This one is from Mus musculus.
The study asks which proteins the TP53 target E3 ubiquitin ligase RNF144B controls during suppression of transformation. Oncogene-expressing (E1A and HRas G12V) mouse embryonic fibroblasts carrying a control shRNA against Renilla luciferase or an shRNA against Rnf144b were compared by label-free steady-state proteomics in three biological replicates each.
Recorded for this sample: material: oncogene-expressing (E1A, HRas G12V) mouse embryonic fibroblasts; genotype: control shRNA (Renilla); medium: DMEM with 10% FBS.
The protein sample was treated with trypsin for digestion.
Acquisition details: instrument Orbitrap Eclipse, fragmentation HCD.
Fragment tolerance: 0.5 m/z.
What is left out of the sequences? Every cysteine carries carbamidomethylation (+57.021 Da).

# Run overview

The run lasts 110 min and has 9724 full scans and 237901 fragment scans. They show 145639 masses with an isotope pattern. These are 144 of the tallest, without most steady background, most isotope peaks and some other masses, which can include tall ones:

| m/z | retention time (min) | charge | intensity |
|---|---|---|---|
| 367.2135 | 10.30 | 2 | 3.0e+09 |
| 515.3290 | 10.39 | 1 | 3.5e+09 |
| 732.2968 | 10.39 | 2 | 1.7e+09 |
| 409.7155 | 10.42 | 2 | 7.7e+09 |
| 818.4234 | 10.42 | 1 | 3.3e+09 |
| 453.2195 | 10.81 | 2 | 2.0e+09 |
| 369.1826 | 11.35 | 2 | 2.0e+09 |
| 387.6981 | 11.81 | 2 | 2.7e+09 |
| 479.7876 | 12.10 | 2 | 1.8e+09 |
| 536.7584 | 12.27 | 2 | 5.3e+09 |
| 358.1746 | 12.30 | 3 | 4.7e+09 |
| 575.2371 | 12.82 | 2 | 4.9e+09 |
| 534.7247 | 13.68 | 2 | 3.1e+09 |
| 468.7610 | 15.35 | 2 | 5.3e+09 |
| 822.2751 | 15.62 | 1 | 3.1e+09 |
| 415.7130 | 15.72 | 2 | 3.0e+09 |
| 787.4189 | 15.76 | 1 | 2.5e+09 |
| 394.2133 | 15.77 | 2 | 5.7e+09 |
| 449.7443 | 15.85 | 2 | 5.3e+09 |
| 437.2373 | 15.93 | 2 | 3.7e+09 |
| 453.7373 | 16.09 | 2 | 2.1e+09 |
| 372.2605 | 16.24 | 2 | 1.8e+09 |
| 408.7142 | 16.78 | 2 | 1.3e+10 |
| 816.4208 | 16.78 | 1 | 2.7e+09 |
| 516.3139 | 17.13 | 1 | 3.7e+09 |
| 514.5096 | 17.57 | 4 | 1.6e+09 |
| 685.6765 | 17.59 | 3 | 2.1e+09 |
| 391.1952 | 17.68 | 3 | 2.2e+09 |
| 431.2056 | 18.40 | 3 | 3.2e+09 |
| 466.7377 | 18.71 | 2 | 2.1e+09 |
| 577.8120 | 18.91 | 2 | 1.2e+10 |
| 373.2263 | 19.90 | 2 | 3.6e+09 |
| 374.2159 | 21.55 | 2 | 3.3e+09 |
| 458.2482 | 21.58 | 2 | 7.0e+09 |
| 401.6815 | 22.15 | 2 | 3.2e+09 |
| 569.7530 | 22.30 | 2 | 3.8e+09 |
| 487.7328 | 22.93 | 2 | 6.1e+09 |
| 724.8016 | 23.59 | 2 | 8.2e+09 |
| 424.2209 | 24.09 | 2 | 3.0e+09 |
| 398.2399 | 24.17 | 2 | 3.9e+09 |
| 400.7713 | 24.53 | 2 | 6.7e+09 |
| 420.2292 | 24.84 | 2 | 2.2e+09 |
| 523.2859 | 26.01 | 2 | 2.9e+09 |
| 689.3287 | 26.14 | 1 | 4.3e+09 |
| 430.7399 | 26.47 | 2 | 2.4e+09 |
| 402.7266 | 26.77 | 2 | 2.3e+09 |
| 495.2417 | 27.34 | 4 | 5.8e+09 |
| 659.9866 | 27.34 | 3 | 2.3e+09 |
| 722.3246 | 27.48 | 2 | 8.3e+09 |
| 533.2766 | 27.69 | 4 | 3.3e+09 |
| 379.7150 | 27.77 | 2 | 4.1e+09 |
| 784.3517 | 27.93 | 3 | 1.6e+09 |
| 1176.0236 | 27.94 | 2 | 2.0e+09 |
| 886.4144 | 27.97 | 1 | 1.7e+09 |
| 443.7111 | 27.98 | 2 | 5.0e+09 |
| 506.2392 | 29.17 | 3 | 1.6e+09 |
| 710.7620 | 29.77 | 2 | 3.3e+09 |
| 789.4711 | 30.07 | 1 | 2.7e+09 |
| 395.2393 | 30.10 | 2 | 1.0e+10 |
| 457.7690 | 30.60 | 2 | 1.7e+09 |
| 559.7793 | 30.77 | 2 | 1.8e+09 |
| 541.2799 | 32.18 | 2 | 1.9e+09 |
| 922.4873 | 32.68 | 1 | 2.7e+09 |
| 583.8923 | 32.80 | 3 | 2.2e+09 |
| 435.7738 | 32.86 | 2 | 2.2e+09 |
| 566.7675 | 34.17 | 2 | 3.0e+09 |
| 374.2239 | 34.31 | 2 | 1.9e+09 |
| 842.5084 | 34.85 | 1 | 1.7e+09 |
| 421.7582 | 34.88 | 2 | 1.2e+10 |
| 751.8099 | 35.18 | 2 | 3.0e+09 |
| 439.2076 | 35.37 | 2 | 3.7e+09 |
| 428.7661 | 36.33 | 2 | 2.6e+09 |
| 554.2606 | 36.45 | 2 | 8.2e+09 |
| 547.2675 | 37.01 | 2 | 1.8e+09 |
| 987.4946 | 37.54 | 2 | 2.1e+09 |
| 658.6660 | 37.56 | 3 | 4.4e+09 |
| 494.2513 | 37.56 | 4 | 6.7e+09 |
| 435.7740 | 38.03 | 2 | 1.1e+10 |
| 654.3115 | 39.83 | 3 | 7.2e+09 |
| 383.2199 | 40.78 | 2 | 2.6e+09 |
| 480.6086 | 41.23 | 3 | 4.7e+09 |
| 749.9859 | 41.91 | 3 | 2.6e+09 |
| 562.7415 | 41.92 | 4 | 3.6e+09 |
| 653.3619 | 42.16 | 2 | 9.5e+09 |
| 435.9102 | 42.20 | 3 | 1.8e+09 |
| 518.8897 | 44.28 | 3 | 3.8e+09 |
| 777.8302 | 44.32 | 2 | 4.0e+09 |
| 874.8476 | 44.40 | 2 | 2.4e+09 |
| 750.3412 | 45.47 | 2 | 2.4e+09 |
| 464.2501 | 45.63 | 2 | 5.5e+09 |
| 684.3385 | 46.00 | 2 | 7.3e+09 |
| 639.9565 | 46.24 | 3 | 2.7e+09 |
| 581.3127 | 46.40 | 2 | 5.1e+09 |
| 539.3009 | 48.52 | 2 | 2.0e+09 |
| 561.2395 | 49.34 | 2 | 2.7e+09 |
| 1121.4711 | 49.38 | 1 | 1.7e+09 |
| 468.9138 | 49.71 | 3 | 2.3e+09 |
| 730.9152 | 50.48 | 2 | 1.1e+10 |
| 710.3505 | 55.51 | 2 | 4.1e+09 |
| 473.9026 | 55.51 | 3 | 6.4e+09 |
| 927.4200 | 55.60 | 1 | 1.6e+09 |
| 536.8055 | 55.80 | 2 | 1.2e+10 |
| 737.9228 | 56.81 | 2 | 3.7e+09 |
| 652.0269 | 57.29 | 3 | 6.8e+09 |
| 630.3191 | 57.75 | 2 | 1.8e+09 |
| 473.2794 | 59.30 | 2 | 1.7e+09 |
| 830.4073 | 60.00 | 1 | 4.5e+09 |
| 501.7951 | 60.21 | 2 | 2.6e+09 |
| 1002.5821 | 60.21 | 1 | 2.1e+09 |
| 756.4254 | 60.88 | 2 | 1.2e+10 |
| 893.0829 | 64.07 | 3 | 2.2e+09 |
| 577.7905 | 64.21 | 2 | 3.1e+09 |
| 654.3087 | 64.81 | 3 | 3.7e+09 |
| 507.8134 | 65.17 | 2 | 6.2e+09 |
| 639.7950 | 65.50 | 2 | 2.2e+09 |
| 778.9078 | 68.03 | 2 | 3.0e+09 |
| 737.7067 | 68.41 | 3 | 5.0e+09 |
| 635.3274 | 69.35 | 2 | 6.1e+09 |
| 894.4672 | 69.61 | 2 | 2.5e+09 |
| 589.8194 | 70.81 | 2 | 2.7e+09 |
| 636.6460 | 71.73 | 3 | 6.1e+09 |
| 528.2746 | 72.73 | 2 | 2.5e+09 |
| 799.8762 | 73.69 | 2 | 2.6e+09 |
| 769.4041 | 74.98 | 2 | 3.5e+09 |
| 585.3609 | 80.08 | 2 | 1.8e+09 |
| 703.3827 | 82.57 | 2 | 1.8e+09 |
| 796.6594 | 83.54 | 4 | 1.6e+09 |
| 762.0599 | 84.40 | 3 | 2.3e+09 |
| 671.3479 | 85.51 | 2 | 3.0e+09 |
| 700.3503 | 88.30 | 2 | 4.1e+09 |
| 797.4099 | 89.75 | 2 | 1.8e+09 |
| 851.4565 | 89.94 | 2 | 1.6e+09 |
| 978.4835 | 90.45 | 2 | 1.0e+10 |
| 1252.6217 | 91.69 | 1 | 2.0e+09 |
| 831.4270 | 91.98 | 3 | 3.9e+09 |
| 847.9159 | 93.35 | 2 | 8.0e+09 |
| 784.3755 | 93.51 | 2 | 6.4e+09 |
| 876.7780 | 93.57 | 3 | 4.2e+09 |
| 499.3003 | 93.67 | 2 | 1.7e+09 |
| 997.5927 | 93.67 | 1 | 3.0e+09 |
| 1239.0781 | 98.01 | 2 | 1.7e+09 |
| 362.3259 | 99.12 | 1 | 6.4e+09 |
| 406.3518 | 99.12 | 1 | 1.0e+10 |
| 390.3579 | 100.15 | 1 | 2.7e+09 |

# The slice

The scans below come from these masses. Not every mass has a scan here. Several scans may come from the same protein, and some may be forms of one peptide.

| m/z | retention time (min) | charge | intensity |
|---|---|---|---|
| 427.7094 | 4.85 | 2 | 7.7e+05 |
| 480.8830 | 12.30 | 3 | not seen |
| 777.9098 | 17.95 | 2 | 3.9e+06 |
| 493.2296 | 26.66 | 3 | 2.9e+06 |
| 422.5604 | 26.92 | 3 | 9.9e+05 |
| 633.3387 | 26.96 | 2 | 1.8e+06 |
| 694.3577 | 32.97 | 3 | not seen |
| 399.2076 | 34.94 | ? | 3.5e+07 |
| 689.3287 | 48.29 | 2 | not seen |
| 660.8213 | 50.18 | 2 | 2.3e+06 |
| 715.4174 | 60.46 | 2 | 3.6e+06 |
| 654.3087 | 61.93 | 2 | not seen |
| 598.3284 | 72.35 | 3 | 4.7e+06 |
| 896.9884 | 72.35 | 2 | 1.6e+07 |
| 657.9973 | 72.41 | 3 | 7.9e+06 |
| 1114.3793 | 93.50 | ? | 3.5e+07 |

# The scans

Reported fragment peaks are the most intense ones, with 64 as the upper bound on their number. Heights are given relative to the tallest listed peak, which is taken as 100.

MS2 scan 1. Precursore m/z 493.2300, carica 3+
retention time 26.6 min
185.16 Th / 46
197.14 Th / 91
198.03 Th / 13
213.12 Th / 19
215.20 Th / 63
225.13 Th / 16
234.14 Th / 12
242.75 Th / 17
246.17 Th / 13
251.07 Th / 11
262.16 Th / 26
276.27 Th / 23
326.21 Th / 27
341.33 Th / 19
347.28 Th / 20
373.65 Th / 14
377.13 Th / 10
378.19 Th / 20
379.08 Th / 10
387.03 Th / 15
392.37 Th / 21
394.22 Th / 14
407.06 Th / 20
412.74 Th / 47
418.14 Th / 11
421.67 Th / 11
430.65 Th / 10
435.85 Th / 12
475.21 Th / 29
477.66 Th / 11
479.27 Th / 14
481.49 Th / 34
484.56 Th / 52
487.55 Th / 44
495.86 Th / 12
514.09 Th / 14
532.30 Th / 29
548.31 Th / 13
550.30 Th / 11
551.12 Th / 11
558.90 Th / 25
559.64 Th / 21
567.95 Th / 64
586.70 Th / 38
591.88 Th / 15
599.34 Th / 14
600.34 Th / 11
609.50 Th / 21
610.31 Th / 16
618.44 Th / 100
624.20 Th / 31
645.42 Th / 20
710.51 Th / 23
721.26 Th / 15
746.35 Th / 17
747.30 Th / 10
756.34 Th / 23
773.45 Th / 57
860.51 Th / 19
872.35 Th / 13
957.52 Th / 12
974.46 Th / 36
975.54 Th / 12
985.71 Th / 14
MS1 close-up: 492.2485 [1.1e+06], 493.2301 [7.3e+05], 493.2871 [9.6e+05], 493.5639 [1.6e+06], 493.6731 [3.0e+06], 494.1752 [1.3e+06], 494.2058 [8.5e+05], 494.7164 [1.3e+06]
Labelled peaks:
618.44: b5 or y10^2
567.95: y9^2
215.20: a2
484.56: y4
412.74: y10^3
487.55: precursor-H2O^3
974.46: y8
347.28: y3
860.51: y7
746.35: y6
599.34: y5
246.17: y2
975.54: y8 iso1
747.30: y6 iso1
Leading candidate: EITCNNFDHTVK (very strong, 99%)
Source protein: Structural maintenance of chromosomes flexible hinge domain-containing protein 1 (Smchd1, Q6P5D8)

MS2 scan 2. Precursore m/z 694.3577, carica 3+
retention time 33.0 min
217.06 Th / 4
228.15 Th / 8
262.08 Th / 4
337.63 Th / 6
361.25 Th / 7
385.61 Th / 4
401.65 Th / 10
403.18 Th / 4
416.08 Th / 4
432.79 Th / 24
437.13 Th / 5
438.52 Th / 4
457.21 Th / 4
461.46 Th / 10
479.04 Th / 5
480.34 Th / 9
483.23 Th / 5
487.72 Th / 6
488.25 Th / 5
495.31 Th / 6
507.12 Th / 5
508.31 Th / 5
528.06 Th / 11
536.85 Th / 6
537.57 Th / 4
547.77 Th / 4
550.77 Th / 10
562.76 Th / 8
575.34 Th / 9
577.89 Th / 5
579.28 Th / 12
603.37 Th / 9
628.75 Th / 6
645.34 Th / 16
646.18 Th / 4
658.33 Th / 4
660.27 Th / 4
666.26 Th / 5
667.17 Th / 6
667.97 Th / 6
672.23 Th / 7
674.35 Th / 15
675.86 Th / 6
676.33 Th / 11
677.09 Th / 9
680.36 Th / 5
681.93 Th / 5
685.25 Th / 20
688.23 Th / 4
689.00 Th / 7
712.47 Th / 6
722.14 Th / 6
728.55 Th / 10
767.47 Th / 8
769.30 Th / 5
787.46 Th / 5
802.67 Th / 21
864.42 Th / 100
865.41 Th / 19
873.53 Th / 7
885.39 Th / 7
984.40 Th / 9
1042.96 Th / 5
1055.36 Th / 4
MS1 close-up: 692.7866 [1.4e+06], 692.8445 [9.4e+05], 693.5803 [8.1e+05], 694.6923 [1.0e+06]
Labelled peaks:
864.42: y8
432.79: y8^2
802.67: b7
865.41: y8 iso1
674.35: b6
579.28: y5
401.65: b7^2
550.77: b11-H2O^2
575.34: b5
767.47: y7
873.53: b8
680.36: y6
Leading candidate: RTDMAVQATGSVPSTPVAHR (very strong, 99%)
Source protein: Nuclear distribution protein nudE homolog 1 (Nde1, Q9CZA6)

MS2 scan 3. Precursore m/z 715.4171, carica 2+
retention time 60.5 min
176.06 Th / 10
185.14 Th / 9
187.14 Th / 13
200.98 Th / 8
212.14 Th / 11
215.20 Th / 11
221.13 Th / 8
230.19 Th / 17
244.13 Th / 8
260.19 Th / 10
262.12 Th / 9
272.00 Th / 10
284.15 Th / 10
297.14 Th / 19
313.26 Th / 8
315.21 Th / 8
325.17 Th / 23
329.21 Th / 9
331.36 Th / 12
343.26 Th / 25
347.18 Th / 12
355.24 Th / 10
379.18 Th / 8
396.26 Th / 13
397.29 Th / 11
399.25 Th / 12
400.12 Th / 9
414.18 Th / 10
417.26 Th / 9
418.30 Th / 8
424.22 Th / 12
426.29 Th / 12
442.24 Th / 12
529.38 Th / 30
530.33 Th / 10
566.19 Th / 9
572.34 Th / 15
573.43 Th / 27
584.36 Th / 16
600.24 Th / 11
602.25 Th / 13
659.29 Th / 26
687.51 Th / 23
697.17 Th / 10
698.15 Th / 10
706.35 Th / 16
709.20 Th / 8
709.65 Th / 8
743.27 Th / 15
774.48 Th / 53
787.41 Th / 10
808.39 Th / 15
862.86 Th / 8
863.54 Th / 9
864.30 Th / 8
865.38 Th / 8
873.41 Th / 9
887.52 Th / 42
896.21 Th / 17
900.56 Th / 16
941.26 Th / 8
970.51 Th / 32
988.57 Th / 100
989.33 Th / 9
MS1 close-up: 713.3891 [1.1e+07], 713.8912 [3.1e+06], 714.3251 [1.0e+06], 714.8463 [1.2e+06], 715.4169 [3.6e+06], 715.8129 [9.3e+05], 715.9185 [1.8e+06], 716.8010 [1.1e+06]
Labelled peaks:
988.57: y10
774.48: y8
887.52: y9
529.38: y5
343.26: b4
325.17: b4-H2O
687.51: y7
230.19: b3
424.22: b5-H2O
331.36: y3
442.24: b5
212.14: b3-H2O
260.19: y2
530.33: y5 iso1
315.21: a4
313.26: y3-H2O
Leading candidate: AGTLVTLSSAPTAIK (very strong, 99%)
Source protein: Coatomer subunit beta (Copb1, Q9JIF7)

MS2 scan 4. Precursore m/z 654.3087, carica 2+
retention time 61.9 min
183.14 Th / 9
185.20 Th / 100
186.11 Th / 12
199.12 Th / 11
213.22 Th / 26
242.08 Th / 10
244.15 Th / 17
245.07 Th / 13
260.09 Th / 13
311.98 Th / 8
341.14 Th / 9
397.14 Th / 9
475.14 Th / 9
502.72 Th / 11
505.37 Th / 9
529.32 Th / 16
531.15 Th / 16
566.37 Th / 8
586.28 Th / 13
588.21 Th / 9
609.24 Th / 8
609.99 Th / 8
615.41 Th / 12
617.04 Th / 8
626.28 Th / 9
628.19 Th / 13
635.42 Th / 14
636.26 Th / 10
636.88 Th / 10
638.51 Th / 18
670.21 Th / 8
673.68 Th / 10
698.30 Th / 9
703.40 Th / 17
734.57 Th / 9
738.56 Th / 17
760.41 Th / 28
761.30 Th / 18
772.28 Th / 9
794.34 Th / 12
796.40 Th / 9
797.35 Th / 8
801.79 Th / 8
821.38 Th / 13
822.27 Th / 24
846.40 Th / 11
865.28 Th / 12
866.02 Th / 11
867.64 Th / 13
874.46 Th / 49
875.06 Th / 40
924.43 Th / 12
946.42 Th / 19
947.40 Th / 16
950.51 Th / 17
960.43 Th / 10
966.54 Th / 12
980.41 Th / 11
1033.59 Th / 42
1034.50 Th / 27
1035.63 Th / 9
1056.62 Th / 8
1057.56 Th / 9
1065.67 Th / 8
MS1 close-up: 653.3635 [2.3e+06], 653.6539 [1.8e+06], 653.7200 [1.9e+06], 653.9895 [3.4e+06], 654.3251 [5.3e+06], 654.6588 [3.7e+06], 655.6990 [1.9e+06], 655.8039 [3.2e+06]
Labelled peaks:
950.51: y8
635.42: y5
821.38: y7
245.07: b2
734.57: y6
Leading candidate: EDIQ[+0.9840]SVMTEVR (weak, 55%); other (weak, 45%)
Source protein: Coatomer subunit beta (Copb1, Q9JIF7), if the peptide is right

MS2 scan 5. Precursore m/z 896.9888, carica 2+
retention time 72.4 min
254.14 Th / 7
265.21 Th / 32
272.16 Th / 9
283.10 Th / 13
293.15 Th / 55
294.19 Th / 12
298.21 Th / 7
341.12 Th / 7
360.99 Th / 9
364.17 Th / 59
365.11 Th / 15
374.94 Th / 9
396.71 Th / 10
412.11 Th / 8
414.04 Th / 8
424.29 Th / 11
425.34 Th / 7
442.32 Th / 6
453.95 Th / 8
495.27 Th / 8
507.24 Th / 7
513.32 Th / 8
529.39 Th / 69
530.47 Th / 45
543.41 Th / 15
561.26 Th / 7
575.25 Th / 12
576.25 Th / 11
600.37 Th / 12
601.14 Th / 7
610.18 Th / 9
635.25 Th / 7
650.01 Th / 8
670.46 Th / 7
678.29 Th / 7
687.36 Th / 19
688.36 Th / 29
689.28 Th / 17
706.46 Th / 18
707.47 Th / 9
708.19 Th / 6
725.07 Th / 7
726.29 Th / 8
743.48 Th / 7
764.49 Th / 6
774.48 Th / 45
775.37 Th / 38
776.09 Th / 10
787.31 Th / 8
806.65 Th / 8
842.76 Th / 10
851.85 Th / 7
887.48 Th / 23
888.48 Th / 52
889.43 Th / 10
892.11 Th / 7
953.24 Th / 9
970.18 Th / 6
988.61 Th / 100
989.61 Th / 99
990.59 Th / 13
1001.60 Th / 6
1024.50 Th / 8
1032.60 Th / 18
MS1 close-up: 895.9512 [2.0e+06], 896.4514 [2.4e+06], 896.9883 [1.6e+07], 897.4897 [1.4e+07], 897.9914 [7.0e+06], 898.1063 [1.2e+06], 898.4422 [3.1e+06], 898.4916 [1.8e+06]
Against scan 3, the neutral mass is about 363.14 Da heavier. Shared peaks include scan 3's y5, y7, y8, y9 and y10. Moved by the same mass: that scan's b4 to 706.46 (b7 here).
Labelled peaks:
988.61: y10
529.39: y5
364.17: b3
293.15: b2
774.48: y8
265.21: a2
688.36: b7-H2O
887.48: y9
687.36: y7
706.46: b7
689.28: b7-H2O iso1
365.11: b3 iso1
575.25: b6-H2O
600.37: y6
707.47: b7 iso1
787.31: b8-H2O
670.46: y7-NH3
678.29: a7
1001.60: b10-H2O
Leading candidate: YEAAGTLVTLSSAPTAIK (very strong, 99%)
Source protein: Coatomer subunit beta (Copb1, Q9JIF7)

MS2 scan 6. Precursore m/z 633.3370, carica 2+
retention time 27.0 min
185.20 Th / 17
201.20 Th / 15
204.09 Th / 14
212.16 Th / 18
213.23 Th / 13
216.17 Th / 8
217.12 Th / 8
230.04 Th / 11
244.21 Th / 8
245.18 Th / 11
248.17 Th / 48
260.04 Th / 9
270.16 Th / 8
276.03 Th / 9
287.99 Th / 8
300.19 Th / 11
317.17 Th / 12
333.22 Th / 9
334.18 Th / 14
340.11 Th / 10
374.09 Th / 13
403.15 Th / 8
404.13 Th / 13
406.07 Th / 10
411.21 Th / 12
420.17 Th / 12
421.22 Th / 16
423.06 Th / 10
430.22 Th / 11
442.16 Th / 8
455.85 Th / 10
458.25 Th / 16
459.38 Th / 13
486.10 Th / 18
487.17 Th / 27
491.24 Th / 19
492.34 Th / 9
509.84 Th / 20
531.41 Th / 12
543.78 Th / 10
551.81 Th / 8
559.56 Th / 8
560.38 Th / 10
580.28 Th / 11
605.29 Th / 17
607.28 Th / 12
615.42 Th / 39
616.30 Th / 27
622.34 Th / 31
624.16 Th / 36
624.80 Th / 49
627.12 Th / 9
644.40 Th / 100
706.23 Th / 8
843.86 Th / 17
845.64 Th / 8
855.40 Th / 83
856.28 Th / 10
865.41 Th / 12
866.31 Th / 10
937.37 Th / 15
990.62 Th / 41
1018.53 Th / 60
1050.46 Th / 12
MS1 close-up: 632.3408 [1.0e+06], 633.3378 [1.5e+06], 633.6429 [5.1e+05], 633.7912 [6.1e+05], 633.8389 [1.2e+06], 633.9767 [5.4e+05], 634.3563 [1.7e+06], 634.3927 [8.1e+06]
Labelled peaks:
644.40: b5
855.40: b7
1018.53: b8
624.80: precursor-H2O^2
248.17: y2
622.34: y5
605.29: y5-NH3
531.41: b4
411.21: y3
430.22: b3
856.28: b7 iso1
270.16: b2
Leading candidate: RLCTLPNYTK (very strong, 99%)
Source protein: Structural maintenance of chromosomes flexible hinge domain-containing protein 1 (Smchd1, Q6P5D8)

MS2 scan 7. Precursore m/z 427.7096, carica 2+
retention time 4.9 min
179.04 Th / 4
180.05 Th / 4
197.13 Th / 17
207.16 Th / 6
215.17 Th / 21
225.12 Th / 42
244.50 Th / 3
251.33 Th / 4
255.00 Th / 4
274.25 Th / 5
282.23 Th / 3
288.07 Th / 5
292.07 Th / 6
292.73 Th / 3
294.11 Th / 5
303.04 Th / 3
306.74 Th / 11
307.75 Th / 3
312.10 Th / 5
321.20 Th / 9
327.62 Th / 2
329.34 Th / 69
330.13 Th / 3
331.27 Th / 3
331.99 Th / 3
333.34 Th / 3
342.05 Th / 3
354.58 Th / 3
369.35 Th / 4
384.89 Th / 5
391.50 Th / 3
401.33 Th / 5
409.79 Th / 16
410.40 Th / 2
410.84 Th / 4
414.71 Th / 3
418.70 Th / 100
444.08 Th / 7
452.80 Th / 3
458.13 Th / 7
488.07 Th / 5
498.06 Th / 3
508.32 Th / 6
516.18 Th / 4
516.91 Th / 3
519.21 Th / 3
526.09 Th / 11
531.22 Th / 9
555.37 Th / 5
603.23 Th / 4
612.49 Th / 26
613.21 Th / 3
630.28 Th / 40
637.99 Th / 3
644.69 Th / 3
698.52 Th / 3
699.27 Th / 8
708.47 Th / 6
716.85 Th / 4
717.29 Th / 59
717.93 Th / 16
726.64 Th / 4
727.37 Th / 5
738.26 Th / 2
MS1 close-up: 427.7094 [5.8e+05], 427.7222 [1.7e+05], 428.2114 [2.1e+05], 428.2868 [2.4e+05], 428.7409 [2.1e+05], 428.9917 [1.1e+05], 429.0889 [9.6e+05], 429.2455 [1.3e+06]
Labelled peaks:
418.70: precursor-H2O^2
329.34: y3
717.29: y7
225.12: b2
630.28: y6
197.13: a2
306.74: y6-H2O^2
526.09: b5
531.22: y5
699.27: y7-H2O
444.08: y4
Leading candidate: HSVSN[+0.9840]GPR (very strong, 99%)
Source protein: Ubiquitin carboxyl-terminal hydrolase 10 (Usp10, P52479)

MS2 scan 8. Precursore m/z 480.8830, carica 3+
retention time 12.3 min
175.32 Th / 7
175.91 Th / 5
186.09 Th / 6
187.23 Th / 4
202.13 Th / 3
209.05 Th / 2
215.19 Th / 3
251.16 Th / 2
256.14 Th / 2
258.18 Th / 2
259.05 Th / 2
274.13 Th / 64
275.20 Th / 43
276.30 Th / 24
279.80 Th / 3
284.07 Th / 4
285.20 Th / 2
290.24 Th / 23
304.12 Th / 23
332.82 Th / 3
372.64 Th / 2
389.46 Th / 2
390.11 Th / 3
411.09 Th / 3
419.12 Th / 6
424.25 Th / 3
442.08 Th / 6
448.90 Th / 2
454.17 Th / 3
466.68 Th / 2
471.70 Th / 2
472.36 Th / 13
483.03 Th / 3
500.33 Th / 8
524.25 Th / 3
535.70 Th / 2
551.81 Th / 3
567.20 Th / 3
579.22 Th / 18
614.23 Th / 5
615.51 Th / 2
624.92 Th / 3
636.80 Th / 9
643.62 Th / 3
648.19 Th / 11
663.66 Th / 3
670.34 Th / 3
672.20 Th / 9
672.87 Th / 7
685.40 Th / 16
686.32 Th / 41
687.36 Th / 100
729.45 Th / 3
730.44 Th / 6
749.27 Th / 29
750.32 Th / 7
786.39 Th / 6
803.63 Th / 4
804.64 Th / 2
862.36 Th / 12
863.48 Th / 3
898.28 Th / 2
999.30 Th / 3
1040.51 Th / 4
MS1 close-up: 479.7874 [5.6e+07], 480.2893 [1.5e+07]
Labelled peaks:
749.27: y6
304.12: y2
290.24: b6^2
579.22: b6 or y10^2
862.36: y7
648.19: y5
636.80: y11^2
672.20: y12^2
500.33: y8^2
750.32: y6 iso1
442.08: b5
419.12: y3
284.07: b3
863.48: y7 iso1
454.17: b9^2
256.14: a3
535.70: y9^2
Leading candidate: PADSAHITNDDER (very strong, 99%)
Source protein: Structural maintenance of chromosomes flexible hinge domain-containing protein 1 (Smchd1, Q6P5D8)

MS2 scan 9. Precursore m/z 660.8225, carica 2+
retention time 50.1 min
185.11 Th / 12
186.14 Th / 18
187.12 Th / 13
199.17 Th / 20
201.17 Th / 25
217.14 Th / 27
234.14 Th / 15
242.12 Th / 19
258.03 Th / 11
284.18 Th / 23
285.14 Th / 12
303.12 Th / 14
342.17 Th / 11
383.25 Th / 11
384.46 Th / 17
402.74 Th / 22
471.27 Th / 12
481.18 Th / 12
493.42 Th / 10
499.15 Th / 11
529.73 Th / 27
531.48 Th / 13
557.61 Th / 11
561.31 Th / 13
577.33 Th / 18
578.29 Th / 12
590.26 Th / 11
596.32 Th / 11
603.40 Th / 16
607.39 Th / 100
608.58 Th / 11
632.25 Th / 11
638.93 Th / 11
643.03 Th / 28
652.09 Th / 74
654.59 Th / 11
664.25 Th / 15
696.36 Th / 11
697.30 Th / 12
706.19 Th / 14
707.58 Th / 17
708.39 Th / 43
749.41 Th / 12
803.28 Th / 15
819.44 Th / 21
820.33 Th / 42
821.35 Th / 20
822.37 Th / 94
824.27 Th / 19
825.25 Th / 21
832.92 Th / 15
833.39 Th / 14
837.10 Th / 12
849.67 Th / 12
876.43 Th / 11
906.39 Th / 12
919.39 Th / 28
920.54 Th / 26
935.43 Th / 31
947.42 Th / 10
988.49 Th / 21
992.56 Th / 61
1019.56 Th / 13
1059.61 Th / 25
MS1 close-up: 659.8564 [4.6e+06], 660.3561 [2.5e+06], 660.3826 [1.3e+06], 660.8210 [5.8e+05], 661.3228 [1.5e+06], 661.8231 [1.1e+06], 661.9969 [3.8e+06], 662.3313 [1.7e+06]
Labelled peaks:
607.39: y5
822.37: y7
652.09: precursor-H2O^2
992.56: y9
708.39: y6
935.43: y8
242.12: b3
481.18: b6-H2O
697.30: b8-NH3
696.36: b8-H2O
596.32: b7-NH3
608.58: y5 iso1
590.26: y5-NH3
Leading candidate: GPSSGLNTPGMFR (very strong, 99%)
Source protein: Nuclear distribution protein nudE homolog 1 (Nde1, Q9CZA6)

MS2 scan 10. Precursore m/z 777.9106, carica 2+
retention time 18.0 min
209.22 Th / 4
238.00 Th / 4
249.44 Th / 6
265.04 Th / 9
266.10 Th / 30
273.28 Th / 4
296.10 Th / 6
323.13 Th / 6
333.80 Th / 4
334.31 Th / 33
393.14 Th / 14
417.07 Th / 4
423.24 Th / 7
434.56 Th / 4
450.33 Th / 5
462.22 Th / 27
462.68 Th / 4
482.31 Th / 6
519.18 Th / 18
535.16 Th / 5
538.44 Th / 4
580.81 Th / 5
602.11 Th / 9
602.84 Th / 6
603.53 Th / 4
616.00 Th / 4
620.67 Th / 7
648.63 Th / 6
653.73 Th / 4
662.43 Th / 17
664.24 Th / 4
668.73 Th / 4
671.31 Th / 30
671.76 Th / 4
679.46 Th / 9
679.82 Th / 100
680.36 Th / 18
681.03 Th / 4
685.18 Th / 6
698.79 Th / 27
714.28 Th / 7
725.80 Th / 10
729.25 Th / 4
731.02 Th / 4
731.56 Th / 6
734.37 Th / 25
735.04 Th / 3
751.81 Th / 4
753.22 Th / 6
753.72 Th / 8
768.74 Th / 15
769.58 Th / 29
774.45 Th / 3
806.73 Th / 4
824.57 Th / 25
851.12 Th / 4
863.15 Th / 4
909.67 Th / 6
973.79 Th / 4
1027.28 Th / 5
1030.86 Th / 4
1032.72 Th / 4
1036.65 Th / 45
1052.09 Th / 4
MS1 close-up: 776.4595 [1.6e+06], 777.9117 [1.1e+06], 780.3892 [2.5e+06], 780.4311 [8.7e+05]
Labelled peaks:
679.82: y13^2
1036.65: y10
334.31: b3
462.22: b4
824.57: y8
519.18: b5 or y10^2
768.74: precursor-H2O^2
731.56: b7
482.31: y4
Leading candidate: PVHQGPDAAVTGHIR (very strong, 99%)
Source protein: Coatomer subunit beta (Copb1, Q9JIF7)

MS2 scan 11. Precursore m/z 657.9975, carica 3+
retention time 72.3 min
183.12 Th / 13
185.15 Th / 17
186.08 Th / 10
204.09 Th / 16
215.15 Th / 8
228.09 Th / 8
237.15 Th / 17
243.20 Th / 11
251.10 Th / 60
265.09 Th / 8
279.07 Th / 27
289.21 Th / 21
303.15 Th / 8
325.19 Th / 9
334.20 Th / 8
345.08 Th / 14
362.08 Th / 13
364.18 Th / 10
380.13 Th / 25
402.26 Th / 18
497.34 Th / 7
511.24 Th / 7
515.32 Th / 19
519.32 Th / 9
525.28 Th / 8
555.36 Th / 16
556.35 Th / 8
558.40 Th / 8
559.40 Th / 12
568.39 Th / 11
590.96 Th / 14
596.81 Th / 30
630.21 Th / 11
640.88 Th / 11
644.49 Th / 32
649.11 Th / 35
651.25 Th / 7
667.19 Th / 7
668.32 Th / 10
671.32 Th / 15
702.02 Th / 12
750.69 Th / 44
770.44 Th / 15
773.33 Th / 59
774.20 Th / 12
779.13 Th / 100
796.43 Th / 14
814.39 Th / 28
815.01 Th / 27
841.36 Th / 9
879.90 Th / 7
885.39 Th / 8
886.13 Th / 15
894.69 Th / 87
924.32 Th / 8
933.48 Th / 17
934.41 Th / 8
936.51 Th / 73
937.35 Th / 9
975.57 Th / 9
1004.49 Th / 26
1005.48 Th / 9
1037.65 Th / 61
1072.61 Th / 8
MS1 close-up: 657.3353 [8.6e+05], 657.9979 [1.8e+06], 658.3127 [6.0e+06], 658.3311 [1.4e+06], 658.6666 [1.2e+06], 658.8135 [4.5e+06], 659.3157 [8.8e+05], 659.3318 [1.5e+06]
Labelled peaks:
779.13: y15^2
894.69: y17^2
750.69: y14^2
644.49: b13-H2O^2
596.81: y17^3
814.39: y16^2
1004.49: y9
289.21: y2-H2O
933.48: y8
185.15: b2
671.32: b7
345.08: b3
796.43: y7
702.02: y13^2
559.40: y10^2
568.39: y5
364.18: y3
1005.48: y9 iso1
934.41: y8 iso1
334.20: y6^2
651.25: y12^2
667.19: y6
511.24: y4
Leading candidate: AICAGPTALLAHEVGFGCK (very strong, 99%)
Source protein: Parkinson disease protein 7 homolog (Park7, Q99LX0)

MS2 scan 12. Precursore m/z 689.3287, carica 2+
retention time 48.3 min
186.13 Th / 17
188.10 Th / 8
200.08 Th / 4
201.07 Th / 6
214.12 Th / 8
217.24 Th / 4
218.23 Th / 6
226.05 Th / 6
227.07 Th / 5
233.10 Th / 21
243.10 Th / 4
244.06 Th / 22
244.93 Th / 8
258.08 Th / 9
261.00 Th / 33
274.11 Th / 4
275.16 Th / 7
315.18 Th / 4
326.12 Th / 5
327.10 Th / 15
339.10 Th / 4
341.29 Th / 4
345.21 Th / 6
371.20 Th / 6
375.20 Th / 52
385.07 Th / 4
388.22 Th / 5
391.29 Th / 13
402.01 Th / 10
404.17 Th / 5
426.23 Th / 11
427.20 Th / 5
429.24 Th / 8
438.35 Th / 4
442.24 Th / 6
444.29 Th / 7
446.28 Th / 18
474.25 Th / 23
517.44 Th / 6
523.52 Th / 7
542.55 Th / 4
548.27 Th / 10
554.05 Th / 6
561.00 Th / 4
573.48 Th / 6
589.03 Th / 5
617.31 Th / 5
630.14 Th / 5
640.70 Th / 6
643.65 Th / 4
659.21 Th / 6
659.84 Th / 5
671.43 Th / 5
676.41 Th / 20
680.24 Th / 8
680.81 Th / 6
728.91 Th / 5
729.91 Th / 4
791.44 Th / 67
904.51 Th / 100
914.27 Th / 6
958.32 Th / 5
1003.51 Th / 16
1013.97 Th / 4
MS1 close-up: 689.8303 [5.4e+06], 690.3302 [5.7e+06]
Labelled peaks:
904.51: y7
791.44: y6
375.20: b3
261.00: b2
474.25: b4
244.06: b2-NH3
233.10: a2
676.41: y5
446.28: a4
1003.51: y8
548.27: y4
275.16: y2
388.22: y3
243.10: b2-H2O
Leading candidate: MENVIDQCLQK (very strong, 99%)
Source protein: Anaphase-promoting complex subunit 4 (Anapc4, Q91W96)

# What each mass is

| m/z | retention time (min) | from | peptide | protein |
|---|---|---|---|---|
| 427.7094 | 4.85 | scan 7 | HSVSN[+0.9840]GPR | Usp10 |
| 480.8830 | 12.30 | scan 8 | PADSAHITNDDER | Smchd1 |
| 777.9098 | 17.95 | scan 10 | PVHQGPDAAVTGHIR | Copb1 |
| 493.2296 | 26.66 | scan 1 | EITCNNFDHTVK | Smchd1 |
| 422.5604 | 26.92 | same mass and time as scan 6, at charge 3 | RLCTLPNYTK | Smchd1 |
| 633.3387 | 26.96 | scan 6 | RLCTLPNYTK | Smchd1 |
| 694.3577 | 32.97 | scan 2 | RTDMAVQATGSVPSTPVAHR | Nde1 |
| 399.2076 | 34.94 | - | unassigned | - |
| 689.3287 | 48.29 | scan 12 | MENVIDQCLQK | Anapc4 |
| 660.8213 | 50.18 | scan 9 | GPSSGLNTPGMFR | Nde1 |
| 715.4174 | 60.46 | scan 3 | AGTLVTLSSAPTAIK | Copb1 |
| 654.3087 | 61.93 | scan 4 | EDIQ[+0.9840]SVMTEVR (uncertain) | Copb1, if the peptide is right |
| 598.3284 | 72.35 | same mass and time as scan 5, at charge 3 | YEAAGTLVTLSSAPTAIK | Copb1 |
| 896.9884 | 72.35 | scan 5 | YEAAGTLVTLSSAPTAIK | Copb1 |
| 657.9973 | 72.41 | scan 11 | AICAGPTALLAHEVGFGCK | Park7 |
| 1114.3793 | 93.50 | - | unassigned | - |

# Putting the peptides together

- Scans 1, 6 and 8: 3 peptides of Structural maintenance of chromosomes flexible hinge domain-containing protein 1 (Smchd1, Q6P5D8). These scans cover residues 81-92, 292-304 and 1709-1718 of its 2007 residues.
- Scans 2 and 9: 2 peptides of Nuclear distribution protein nudE homolog 1 (Nde1, Q9CZA6). These scans cover residues 201-233 of its 344 residues.
- Scans 3, 5 and 10: 3 peptides of Coatomer subunit beta (Copb1, Q9JIF7). These scans cover residues 262-279 and 914-928 of its 953 residues. Scan 4 may belong here too.